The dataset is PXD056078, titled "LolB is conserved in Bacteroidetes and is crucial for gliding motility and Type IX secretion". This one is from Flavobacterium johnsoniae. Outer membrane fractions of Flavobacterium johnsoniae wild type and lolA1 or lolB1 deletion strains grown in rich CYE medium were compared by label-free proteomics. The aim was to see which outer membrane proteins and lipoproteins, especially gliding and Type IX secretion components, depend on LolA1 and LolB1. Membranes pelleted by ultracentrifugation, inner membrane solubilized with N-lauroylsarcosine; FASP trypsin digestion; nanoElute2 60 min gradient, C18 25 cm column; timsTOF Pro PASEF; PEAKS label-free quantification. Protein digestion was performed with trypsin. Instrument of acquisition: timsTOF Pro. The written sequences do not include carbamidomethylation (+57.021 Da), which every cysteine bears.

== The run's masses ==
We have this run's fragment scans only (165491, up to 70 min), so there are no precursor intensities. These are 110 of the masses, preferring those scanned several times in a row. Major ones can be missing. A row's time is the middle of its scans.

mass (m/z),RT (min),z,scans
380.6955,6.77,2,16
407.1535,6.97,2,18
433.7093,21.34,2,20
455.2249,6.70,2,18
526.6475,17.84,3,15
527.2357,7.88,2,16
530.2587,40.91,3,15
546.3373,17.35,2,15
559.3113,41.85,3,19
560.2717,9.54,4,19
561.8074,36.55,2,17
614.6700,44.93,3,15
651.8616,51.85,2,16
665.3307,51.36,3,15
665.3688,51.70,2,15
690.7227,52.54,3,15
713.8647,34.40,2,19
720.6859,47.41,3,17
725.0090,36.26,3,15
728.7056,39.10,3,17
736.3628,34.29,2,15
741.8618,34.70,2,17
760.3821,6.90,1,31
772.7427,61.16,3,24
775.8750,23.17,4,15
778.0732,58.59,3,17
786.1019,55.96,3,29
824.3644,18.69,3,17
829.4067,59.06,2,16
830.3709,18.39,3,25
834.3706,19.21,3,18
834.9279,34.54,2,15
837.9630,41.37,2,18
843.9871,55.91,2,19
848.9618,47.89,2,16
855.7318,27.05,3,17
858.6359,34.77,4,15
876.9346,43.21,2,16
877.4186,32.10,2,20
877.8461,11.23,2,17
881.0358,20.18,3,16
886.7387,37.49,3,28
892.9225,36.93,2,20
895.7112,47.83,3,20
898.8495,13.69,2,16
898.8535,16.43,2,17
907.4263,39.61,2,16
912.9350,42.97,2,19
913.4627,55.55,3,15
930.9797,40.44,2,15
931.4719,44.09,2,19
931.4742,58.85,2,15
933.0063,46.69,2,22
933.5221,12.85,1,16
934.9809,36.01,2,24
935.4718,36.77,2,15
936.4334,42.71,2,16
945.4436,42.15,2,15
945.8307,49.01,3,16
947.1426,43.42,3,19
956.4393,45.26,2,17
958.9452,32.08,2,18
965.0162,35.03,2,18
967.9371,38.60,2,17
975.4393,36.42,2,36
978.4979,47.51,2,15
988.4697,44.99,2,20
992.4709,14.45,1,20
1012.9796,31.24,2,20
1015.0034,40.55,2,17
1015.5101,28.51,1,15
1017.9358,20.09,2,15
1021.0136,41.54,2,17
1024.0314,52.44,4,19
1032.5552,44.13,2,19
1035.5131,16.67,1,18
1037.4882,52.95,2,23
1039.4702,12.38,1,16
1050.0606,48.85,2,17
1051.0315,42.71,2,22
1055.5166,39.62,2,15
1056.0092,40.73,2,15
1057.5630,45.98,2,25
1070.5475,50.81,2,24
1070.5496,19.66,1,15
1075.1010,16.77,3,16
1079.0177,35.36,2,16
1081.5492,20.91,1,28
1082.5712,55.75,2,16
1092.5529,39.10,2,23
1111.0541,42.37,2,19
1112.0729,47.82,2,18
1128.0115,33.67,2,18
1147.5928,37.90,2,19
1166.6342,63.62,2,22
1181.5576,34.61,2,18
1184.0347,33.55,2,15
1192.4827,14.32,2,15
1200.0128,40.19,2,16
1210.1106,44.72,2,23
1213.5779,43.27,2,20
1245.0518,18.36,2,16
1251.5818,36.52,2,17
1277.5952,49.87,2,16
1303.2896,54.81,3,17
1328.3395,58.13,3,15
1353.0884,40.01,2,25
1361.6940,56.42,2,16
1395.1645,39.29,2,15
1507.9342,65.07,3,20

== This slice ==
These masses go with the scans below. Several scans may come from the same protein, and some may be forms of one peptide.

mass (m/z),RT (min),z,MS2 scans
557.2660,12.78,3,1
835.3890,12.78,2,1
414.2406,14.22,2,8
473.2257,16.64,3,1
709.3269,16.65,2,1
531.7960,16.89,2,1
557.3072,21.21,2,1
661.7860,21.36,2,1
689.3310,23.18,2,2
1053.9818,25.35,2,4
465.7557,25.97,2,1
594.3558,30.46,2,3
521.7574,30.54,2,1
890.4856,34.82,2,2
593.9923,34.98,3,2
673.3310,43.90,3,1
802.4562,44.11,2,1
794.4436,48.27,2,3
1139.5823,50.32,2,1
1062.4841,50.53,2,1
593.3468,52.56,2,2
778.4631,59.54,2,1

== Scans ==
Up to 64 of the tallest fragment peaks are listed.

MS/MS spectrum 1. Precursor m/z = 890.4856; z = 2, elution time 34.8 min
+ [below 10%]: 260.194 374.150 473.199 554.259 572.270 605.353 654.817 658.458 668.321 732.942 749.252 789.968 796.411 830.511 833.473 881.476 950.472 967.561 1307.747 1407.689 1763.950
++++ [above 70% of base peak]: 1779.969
Best hit: DSNGVVLQHGDSVVLIK
Chance of being right: 0.99
Not ruled out: n/a
Protein: Phosphonoacetate hydrolase (SAMN05444388_10425, A0A1M5M421)
Fragment assignments: 260.194 is y2 | 473.199 is b5 | 554.259 is b6-H2O | 572.270 is b6 | 654.817 is b13^2 | 658.458 is y6 | 668.321 is b7-NH3 | 830.511 is y8 | 881.476 is precursor-H2O^2 | 950.472 is b9 | 967.561 is y9 | 1307.747 is y12 | 1407.689 is b14 | 1779.969 is precursor

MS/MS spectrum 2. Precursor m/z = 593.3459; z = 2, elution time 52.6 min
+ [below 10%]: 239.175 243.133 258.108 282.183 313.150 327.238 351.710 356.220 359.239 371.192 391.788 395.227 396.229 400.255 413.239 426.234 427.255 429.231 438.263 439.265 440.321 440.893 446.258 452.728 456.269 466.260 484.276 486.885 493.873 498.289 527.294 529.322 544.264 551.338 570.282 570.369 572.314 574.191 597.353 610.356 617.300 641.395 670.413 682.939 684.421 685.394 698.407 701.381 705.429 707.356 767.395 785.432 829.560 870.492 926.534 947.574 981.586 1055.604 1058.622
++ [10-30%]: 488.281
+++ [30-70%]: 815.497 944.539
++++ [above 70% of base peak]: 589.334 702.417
Best hit: GALELITEALR
Chance of being right: 0.99
Not ruled out: n/a
Protein: Short-chain dehydrogenase/reductase SDR (Fjoh_4568, A5FB47)
Fragment assignments: 243.133 is internal-LE | 351.710 is y6^2 | 356.220 is internal-LEL | 359.239 is y3 | 371.192 is b4 | 427.255 is internal-ALEL | 466.260 is b5-H2O | 484.276 is b5 | 488.281 is y4 | 589.334 is y5 | 670.413 is a7 | 698.407 is b7 | 702.417 is y6 | 815.497 is y7 | 926.534 is y8-H2O | 944.539 is y8

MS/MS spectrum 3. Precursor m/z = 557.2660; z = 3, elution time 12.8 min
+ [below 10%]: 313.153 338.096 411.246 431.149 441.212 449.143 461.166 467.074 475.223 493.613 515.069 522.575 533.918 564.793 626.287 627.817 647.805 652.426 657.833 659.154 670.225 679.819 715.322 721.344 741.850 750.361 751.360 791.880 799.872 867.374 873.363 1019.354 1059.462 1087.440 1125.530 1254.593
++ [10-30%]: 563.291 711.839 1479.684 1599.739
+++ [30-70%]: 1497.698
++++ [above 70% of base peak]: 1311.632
Best hit: ATGEGEDDENKLVHR
Chance of being right: 0.99
Not ruled out: n/a
Protein: Phosphonoacetate hydrolase (SAMN05444388_10425, A0A1M5M421)
Fragment assignments: 411.246 is y3 | 563.291 is y9^2 | 627.817 is y10^2 | 647.805 is y11-NH3^2 | 652.426 is y5 | 679.819 is b13^2 | 711.839 is y12-H2O^2 | 799.872 is y14^2 | 1254.593 is y10 | 1311.632 is y11 | 1479.684 is y13-H2O | 1497.698 is y13

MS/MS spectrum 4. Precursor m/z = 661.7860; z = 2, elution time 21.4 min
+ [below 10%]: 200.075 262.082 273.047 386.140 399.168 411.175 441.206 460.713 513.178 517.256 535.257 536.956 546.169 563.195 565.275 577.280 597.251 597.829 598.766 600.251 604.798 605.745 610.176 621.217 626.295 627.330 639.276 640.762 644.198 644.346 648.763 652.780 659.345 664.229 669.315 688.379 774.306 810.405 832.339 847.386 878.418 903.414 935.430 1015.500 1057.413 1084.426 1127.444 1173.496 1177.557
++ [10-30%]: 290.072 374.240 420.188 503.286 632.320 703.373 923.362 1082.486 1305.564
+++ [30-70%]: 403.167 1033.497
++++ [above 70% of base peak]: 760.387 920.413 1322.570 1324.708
Best hit: CELCGAEENLK
Chance of being right: 0.99
Not ruled out: n/a
Protein: Phosphonoacetate hydrolase (SAMN05444388_10425, A0A1M5M421)
Fragment assignments: 262.082 is a2 | 374.240 is y3 | 403.167 is b3 | 460.713 is y8^2 | 503.286 is y4 | 517.256 is y9^2 | 563.195 is b4 | 632.320 is y5 | 652.780 is precursor-H2O^2 | 703.373 is y6 | 760.387 is y7 | 920.413 is y8 | 1015.500 is y9-H2O | 1033.497 is y9 | 1322.570 is precursor

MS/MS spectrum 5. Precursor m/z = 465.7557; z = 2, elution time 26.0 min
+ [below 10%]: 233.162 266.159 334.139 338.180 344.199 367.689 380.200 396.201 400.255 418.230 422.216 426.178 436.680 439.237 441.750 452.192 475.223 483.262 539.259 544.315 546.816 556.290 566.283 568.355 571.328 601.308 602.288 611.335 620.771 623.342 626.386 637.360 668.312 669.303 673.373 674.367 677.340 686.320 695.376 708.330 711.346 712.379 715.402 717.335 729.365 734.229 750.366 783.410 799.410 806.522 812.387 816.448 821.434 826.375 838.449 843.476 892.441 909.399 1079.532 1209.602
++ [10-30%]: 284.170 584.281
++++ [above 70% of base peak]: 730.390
Best hit: SIGEFLHK
Chance of being right: 0.99
Not ruled out: n/a
Protein: Short-chain dehydrogenase/reductase SDR (Fjoh_4568, A5FB47)
Fragment assignments: 284.170 is y2 | 334.139 is internal-GEF | 544.315 is y4 | 673.373 is y5 | 712.379 is y6-H2O | 730.390 is y6 | 843.476 is y7

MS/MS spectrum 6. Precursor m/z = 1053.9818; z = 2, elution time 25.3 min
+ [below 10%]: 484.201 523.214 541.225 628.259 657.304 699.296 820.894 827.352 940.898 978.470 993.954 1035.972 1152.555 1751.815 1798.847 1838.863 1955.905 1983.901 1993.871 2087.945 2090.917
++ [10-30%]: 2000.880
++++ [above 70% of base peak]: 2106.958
Best hit: LLEGEDAHLSSQQASGQSYS
Chance of being right: 0.99
Not ruled out: n/a
Protein: Keratin, type I cytoskeletal 16 (KRT16, P08779, Homo sapiens) (or a close relative), a common contaminant
Fragment assignments: 484.201 is y4 | 523.214 is y5-H2O | 541.225 is y5 | 628.259 is y6 | 657.304 is b6 | 699.296 is y7 | 827.352 is y8 | 940.898 is y18^2 | 1152.555 is b11 | 1751.815 is b17 | 1838.863 is b18 | 1983.901 is b19-H2O | 1993.871 is y19 | 2106.958 is precursor

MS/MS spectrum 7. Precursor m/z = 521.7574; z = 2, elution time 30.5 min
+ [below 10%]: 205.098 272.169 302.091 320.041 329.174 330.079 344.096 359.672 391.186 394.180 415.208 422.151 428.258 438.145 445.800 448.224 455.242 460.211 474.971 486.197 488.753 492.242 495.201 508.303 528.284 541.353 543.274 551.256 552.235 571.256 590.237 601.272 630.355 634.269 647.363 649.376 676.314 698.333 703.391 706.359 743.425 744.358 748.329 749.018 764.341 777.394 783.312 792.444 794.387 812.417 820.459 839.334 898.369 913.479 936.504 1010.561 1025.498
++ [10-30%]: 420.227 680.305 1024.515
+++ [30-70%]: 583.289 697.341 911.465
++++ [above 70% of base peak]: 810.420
Best hit: MTLNYCIK
Chance of being right: 0.99
Not ruled out: n/a
Protein: ElaA protein (SAMN05444388_104287, A0A1M5MTH6)
Fragment assignments: 205.098 is a2 | 420.227 is y3 | 438.145 is internal-NYC | 492.242 is internal-TLNY | 583.289 is y4 | 680.305 is y5-NH3 | 697.341 is y5 | 783.312 is b6 | 810.420 is y6 | 911.465 is y7

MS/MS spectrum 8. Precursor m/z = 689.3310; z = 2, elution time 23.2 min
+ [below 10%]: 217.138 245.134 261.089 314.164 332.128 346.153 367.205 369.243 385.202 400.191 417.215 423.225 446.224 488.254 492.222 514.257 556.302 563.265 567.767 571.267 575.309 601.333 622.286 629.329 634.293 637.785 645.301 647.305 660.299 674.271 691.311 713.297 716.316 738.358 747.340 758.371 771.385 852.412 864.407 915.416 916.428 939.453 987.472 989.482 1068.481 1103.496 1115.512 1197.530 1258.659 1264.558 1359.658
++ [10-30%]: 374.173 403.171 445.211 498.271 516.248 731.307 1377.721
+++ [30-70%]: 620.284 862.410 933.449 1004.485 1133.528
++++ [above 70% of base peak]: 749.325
Best hit: LMEAAIEGCQQK
Chance of being right: 0.99
Not ruled out: n/a
Protein: ElaA protein (SAMN05444388_104287, A0A1M5MTH6)
Fragment assignments: 217.138 is a2 | 245.134 is b2 | 261.089 is internal-ME | 332.128 is internal-MEA | 374.173 is b3 | 417.215 is a4 | 445.211 is b4 | 488.254 is a5 | 516.248 is b5 | 563.265 is y4 | 620.284 is y5 | 629.329 is b6 | 731.307 is y6-H2O | 749.325 is y6 | 758.371 is b7 | 862.410 is y7 | 916.428 is y8-NH3 | 933.449 is y8 | 987.472 is y9-NH3 | 1004.485 is y9 | 1103.496 is b10 | 1115.512 is y10-H2O | 1133.528 is y10 | 1264.558 is y11

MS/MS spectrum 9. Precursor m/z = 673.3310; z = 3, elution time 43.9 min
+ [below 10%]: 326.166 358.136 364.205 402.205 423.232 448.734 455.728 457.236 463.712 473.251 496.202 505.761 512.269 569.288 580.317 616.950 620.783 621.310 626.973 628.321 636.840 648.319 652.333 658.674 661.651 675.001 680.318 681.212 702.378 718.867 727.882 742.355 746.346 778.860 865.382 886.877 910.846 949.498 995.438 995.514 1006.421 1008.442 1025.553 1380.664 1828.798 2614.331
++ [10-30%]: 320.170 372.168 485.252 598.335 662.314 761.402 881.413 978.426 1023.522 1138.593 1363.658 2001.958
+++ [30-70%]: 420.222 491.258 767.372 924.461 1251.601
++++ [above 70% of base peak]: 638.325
Best hit: SFHLLYYVNNEFAGSTR
Chance of being right: 0.99
Not ruled out: n/a
Protein: ElaA protein (SAMN05444388_104287, A0A1M5MTH6)
Fragment assignments: 358.136 is internal-NNE | 372.168 is b3 | 402.205 is y4-H2O | 420.222 is y4 | 473.251 is y5-H2O | 485.252 is b4 | 491.258 is y5 | 512.269 is b8^2 | 569.288 is b9^2 | 580.317 is b5-H2O | 598.335 is b5 | 620.783 is y11-NH3^2 | 621.310 is y6-NH3 | 638.325 is y6 | 761.402 is b6 | 767.372 is y7 | 881.413 is y8 | 924.461 is b7 | 978.426 is y9-NH3 | 995.438 is y9 | 1023.522 is b8 | 1251.601 is b10 | 1380.664 is b11

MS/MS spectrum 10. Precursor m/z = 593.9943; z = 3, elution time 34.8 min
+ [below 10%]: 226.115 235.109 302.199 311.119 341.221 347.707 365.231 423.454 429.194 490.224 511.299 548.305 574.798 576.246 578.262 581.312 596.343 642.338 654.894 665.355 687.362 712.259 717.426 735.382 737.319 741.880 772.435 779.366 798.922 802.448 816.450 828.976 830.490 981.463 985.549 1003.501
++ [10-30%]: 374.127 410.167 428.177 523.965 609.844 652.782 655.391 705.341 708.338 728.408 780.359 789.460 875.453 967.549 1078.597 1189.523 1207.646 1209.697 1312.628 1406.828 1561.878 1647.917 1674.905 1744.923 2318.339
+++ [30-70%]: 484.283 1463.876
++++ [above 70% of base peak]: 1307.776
Best hit: DSNGVVLQHGDSVVLIK
Chance of being right: 0.90
Not ruled out: n/a
Protein: Phosphonoacetate hydrolase (SAMN05444388_10425, A0A1M5M421)
Fragment assignments: 374.127 is b4 | 484.283 is y9^2 | 548.305 is y10^2 | 596.343 is y11-NH3^2 | 789.460 is y15^2 | 830.490 is y8 | 967.549 is y9 | 1078.597 is y10-NH3 | 1307.776 is y12 | 1406.828 is y13 | 1463.876 is y14 | 1647.917 is y16-NH3

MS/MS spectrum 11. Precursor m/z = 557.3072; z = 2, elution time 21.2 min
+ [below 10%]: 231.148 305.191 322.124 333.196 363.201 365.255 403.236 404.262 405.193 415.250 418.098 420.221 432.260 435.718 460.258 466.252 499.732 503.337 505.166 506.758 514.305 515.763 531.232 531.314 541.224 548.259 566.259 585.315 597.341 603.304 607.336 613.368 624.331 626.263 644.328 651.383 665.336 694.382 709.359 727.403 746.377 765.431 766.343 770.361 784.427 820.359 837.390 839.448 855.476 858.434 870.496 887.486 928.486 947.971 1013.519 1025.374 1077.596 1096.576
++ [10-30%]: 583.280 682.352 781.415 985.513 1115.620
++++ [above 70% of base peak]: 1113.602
Best hit: KGFVVYGTSR
Chance of being right: 0.99
Not ruled out: n/a
Protein: Short-chain dehydrogenase/reductase SDR (Fjoh_4568, A5FB47)
Fragment assignments: 333.196 is b3 | 363.201 is y3 | 403.236 is internal-GFVV | 404.262 is a4 | 420.221 is y4 | 432.260 is b4 | 514.305 is b5-NH3 | 566.259 is y5-NH3 | 583.280 is y5 | 665.336 is y6-NH3 | 682.352 is y6 | 694.382 is b6 | 781.415 is y7 | 928.486 is y8 | 985.513 is y9 | 1113.602 is precursor

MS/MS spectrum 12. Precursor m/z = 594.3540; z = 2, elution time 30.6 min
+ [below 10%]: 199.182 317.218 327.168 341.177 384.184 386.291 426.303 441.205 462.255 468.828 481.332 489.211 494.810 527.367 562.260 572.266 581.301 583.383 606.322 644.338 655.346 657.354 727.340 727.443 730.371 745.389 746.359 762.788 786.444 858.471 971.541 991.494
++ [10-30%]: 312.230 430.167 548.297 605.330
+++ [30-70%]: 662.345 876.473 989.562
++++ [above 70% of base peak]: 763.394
Best hit: VVLITGGSSGIGK
Chance of being right: 0.99
Not ruled out: n/a
Protein: Short-chain dehydrogenase/reductase SDR (Fjoh_4568, A5FB47)
Fragment assignments: 312.230 is b3 | 317.218 is y3 | 548.297 is y6 | 583.383 is b6 | 605.330 is y7 | 644.338 is y8-H2O | 662.345 is y8 | 727.443 is b8 | 745.389 is y9-H2O | 746.359 is y9-NH3 | 763.394 is y9 | 858.471 is y10-H2O | 876.473 is y10 | 971.541 is y11-H2O | 989.562 is y11

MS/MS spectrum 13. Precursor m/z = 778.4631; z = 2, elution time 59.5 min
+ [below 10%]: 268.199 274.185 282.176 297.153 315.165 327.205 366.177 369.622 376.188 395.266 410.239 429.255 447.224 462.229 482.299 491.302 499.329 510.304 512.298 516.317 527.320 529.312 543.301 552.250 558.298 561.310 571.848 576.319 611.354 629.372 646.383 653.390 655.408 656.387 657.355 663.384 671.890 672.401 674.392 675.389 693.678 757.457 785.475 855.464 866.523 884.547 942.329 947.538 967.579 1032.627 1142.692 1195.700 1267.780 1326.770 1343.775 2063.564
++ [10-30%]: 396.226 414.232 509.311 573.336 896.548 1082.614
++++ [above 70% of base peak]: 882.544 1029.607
Best hit: VLNSIFPLVALDVR
Chance of being right: 0.99
Not ruled out: n/a
Protein: Short-chain dehydrogenase/reductase SDR (Fjoh_4568, A5FB47)
Fragment assignments: 274.185 is y2 | 297.153 is internal-LNS-H2O | 315.165 is internal-LNS | 327.205 is b3 | 396.226 is b4-H2O | 414.232 is b4 | 509.311 is b5-H2O | 527.320 is b5 | 571.848 is y10^2 | 573.336 is y5 | 656.387 is b6-H2O | 657.355 is b6-NH3 | 663.384 is y12-H2O^2 | 672.401 is y6 | 674.392 is b6 | 785.475 is y7 | 866.523 is b8-H2O | 882.544 is y8 | 1029.607 is y9 | 1142.692 is y10 | 1343.775 is y12

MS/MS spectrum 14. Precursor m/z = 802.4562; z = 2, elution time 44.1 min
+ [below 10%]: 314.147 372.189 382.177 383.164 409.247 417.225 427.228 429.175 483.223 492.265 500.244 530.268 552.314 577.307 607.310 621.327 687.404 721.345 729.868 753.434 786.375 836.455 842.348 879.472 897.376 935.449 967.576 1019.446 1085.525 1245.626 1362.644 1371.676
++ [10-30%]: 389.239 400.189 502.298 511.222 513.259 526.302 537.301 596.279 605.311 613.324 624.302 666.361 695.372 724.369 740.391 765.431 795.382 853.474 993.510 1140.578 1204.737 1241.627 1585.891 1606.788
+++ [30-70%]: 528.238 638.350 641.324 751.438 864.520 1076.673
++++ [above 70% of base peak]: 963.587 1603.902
Best hit: VDGQQIVIITQYVK
Chance of being right: 0.99
Not ruled out: n/a
Protein: Phosphonoacetate hydrolase (SAMN05444388_10425, A0A1M5M421)
Fragment assignments: 314.147 is internal-GQQ | 372.189 is a4 | 382.177 is b4-H2O | 400.189 is b4 | 409.247 is y3 | 427.228 is internal-GQQI | 429.175 is internal-DGQQ | 500.244 is a5 | 511.222 is b5-NH3 | 528.238 is b5 | 537.301 is y4 | 621.327 is y5-NH3 | 624.302 is b6-NH3 | 638.350 is y5 | 641.324 is b6 | 740.391 is b7 | 751.438 is y6 | 836.455 is b8-NH3 | 853.474 is b8 | 864.520 is y7 | 963.587 is y8 | 1076.673 is y9 | 1204.737 is y10 | 1603.902 is precursor

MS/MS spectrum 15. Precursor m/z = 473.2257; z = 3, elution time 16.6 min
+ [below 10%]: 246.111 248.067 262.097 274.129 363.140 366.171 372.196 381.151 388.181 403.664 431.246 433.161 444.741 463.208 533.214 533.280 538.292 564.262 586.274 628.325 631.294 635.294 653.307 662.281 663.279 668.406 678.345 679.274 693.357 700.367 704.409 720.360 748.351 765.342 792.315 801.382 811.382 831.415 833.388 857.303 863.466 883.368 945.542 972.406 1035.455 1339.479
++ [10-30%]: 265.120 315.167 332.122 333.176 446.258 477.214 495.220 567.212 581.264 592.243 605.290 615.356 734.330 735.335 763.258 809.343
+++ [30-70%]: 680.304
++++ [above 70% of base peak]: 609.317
Best hit: LDHENAEYIEGK
Chance of being right: 0.99
Not ruled out: n/a
Protein: Phosphonoacetate hydrolase (SAMN05444388_10425, A0A1M5M421)
Fragment assignments: 315.167 is y3-H2O | 333.176 is y3 | 363.140 is internal-HEN-H2O | 366.171 is b3 | 381.151 is internal-HEN | 446.258 is y4 | 477.214 is b4-H2O | 495.220 is b4 | 586.274 is y10-H2O^2 | 592.243 is b5-NH3 | 609.317 is y5 | 662.281 is b6-H2O | 663.279 is b6-NH3 | 680.304 is b6 | 720.360 is y6-H2O | 792.315 is b7-NH3 | 809.343 is b7 | 972.406 is b8 | 1035.455 is y9-NH3

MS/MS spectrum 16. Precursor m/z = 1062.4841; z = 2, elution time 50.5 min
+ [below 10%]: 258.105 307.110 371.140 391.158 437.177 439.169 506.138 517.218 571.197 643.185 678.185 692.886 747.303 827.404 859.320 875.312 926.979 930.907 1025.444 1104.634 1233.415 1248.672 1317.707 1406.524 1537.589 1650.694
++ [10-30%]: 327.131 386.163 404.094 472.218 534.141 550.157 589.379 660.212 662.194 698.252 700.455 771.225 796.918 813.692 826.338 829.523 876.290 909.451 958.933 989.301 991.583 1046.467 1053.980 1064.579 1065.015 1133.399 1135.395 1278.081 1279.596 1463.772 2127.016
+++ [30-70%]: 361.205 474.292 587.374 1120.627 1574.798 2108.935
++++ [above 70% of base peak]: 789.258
Best hit: CEMEQ(-nh3)QSQEYQILLDVK
Chance of being right: 0.70
Not ruled out: another sequence or form (0.30)
Protein: Keratin, type I cytoskeletal 16 (KRT16, P08779, Homo sapiens) (or a close relative), a common contaminant, if the peptide is right
Fragment assignments: 327.131 is internal-Q(-nh3)QS | 361.205 is y3 | 474.292 is y4 | 550.157 is b4 | 587.374 is y5 | 643.185 is b5-H2O | 700.455 is y6 | 789.258 is b6 | 876.290 is b7 | 909.451 is y15-NH3^2 | 991.583 is y8 | 1053.980 is precursor-NH3^2 | 1120.627 is y9 | 1133.399 is b9 | 1248.672 is y10 | 1317.707 is y11-H2O | 1406.524 is b11-H2O | 1463.772 is y12 | 1537.589 is b12 | 1574.798 is y13 | 1650.694 is b13

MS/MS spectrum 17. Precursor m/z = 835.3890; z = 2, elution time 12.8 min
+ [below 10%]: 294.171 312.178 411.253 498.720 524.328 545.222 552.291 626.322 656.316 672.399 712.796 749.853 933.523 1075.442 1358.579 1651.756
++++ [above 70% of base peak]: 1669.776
Best hit: ATGEGEDDENKLVHR
Chance of being right: 0.90
Not ruled out: n/a
Protein: Phosphonoacetate hydrolase (SAMN05444388_10425, A0A1M5M421)
Fragment assignments: 312.178 is y2 | 411.253 is y3 | 524.328 is y4 | 545.222 is b6 | 656.316 is y11^2 | 1669.776 is precursor

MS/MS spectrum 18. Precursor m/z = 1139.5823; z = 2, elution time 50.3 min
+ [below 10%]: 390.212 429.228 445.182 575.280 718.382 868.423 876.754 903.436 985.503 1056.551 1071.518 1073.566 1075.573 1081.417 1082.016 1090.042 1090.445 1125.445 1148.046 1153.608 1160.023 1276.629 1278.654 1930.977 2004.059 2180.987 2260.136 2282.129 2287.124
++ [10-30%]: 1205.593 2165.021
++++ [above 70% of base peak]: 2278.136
Best hit: QFGIEITNVAPGDFATNIASGR
Chance of being right: 0.60
Not ruled out: another sequence or form (0.40)
Protein: Short-chain dehydrogenase/reductase SDR (Fjoh_4568, A5FB47), if the peptide is right
Fragment assignments: 390.212 is y4 | 575.280 is b5 | 718.382 is y7 | 985.503 is b9-NH3 | 1056.551 is b10-NH3 | 1073.566 is b10 | 1153.608 is b11-NH3 | 1205.593 is y12 | 1276.629 is y13 | 2278.136 is precursor

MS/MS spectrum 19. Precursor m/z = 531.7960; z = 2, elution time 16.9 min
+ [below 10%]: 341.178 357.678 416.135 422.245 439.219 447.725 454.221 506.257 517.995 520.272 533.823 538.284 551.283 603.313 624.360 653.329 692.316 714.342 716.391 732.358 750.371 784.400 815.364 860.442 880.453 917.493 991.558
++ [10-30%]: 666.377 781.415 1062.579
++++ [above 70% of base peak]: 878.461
Best hit: ALPDKVYEK
Chance of being right: 0.99
Not ruled out: n/a
Protein: Short-chain dehydrogenase/reductase SDR (Fjoh_4568, A5FB47)
Fragment assignments: 439.219 is y3 | 506.257 is internal-DKVY | 520.272 is y4-H2O | 538.284 is y4 | 603.313 is internal-PDKVY | 624.360 is b6 | 666.377 is y5 | 732.358 is internal-PDKVYE | 781.415 is y6 | 860.442 is y7-H2O | 878.461 is y7 | 991.558 is y8 | 1062.579 is precursor

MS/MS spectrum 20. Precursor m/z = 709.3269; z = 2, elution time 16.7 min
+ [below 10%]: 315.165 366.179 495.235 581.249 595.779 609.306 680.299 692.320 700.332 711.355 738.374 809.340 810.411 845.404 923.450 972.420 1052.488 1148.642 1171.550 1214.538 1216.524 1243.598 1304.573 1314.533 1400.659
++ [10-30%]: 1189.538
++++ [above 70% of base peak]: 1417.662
The same neutral mass as scan 15, in a different charge state and at about the same time. Shared peaks include scan 15's b3, b6, b7 and b8.
Best hit: LDHENAEYIEGK
Chance of being right: 0.90
Not ruled out: n/a
Protein: Phosphonoacetate hydrolase (SAMN05444388_10425, A0A1M5M421)
Fragment assignments: 315.165 is y3-H2O | 366.179 is b3 | 680.299 is b6 | 700.332 is precursor-H2O^2 | 738.374 is y6 | 809.340 is b7 | 923.450 is y8 | 972.420 is b8 | 1052.488 is y9 | 1171.550 is y10-H2O | 1189.538 is y10 | 1214.538 is b10 | 1304.573 is y11 | 1417.662 is precursor

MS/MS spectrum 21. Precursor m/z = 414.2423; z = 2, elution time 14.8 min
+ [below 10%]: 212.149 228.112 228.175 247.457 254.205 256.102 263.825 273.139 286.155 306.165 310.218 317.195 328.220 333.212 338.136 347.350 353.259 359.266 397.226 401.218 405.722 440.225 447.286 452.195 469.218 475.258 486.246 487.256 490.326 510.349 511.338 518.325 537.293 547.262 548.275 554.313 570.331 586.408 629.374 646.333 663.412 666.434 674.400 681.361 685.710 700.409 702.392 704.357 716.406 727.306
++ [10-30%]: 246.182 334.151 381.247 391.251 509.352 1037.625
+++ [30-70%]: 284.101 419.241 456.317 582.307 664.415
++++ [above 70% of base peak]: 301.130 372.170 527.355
Best hit: YHAPIVK
Chance of being right: 0.99
Not ruled out: n/a
Protein: Short-chain dehydrogenase/reductase SDR (Fjoh_4568, A5FB47)
Fragment assignments: 246.182 is y2 | 273.139 is a2 | 301.130 is b2 | 359.266 is y3 | 372.170 is b3 | 381.247 is internal-APIV | 405.722 is precursor-NH3^2 | 419.241 is internal-HAPI | 456.317 is y4 | 469.218 is b4 | 527.355 is y5 | 554.313 is a5 | 582.307 is b5 | 664.415 is y6 | 681.361 is b6

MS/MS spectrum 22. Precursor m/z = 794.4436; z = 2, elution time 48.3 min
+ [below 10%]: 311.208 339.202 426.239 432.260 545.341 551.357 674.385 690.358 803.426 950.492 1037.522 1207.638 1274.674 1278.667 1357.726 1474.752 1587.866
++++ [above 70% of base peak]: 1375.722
Best hit: LVPAGLSFEEISIGR
Chance of being right: 0.99
Not ruled out: n/a
Protein: ElaA protein (SAMN05444388_104287, A0A1M5MTH6)
Fragment assignments: 339.202 is internal-PAGL | 432.260 is y4 | 545.341 is y5 | 551.357 is b6 | 674.385 is y6 | 803.426 is y7 | 950.492 is y8 | 1037.522 is y9 | 1207.638 is y11 | 1278.667 is y12 | 1357.726 is y13-H2O | 1375.722 is y13 | 1587.866 is precursor

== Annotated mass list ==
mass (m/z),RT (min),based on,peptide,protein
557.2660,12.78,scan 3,ATGEGEDDENKLVHR,Phosphonoacetate hydrolase (A0A1M5M421)
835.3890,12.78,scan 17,ATGEGEDDENKLVHR,Phosphonoacetate hydrolase (A0A1M5M421)
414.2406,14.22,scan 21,YHAPIVK,Short-chain dehydrogenase/reductase SDR (A5FB47)
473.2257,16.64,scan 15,LDHENAEYIEGK,Phosphonoacetate hydrolase (A0A1M5M421)
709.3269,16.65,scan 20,LDHENAEYIEGK,Phosphonoacetate hydrolase (A0A1M5M421)
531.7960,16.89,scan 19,ALPDKVYEK,Short-chain dehydrogenase/reductase SDR (A5FB47)
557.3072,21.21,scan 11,KGFVVYGTSR,Short-chain dehydrogenase/reductase SDR (A5FB47)
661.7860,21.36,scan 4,CELCGAEENLK,Phosphonoacetate hydrolase (A0A1M5M421)
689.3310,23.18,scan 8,LMEAAIEGCQQK,ElaA protein (A0A1M5MTH6)
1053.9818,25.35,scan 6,LLEGEDAHLSSQQASGQSYS,"KRT16 of Homo sapiens (or a close relative), a contaminant"
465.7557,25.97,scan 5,SIGEFLHK,Short-chain dehydrogenase/reductase SDR (A5FB47)
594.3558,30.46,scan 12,VVLITGGSSGIGK,Short-chain dehydrogenase/reductase SDR (A5FB47)
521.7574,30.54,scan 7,MTLNYCIK,ElaA protein (A0A1M5MTH6)
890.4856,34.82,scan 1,DSNGVVLQHGDSVVLIK,Phosphonoacetate hydrolase (A0A1M5M421)
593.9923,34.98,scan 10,DSNGVVLQHGDSVVLIK,Phosphonoacetate hydrolase (A0A1M5M421)
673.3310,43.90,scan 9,SFHLLYYVNNEFAGSTR,ElaA protein (A0A1M5MTH6)
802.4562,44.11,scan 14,VDGQQIVIITQYVK,Phosphonoacetate hydrolase (A0A1M5M421)
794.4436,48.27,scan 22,LVPAGLSFEEISIGR,ElaA protein (A0A1M5MTH6)
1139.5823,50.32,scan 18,QFGIEITNVAPGDFATNIASGR (uncertain),"Short-chain dehydrogenase/reductase SDR (A5FB47), if the peptide is right"
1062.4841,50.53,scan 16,CEMEQ(-nh3)QSQEYQILLDVK (uncertain),"KRT16 of Homo sapiens (or a close relative), a contaminant, if the peptide is right"
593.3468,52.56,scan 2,GALELITEALR,Short-chain dehydrogenase/reductase SDR (A5FB47)
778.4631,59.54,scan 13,VLNSIFPLVALDVR,Short-chain dehydrogenase/reductase SDR (A5FB47)

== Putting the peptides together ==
- Scans 1, 3, 4, 10, 14, 15, 17 and 20: 5 peptides of Phosphonoacetate hydrolase (SAMN05444388_10425, A0A1M5M421). These scans cover residues 15-25, 112-143 and 165-190 of its 192 residues.
- Scans 2, 5, 11, 12, 13, 19 and 21: 7 peptides of Short-chain dehydrogenase/reductase SDR (Fjoh_4568, A5FB47). These scans cover residues 4-34, 39-52, 147-157, 184-190 and 251-259 of its 267 residues. Scan 18 may belong here too.
- Scans 7, 8, 9 and 22: 4 peptides of ElaA protein (SAMN05444388_104287, A0A1M5MTH6). These scans cover residues 1-8, 47-78 and 94-105 of its 148 residues.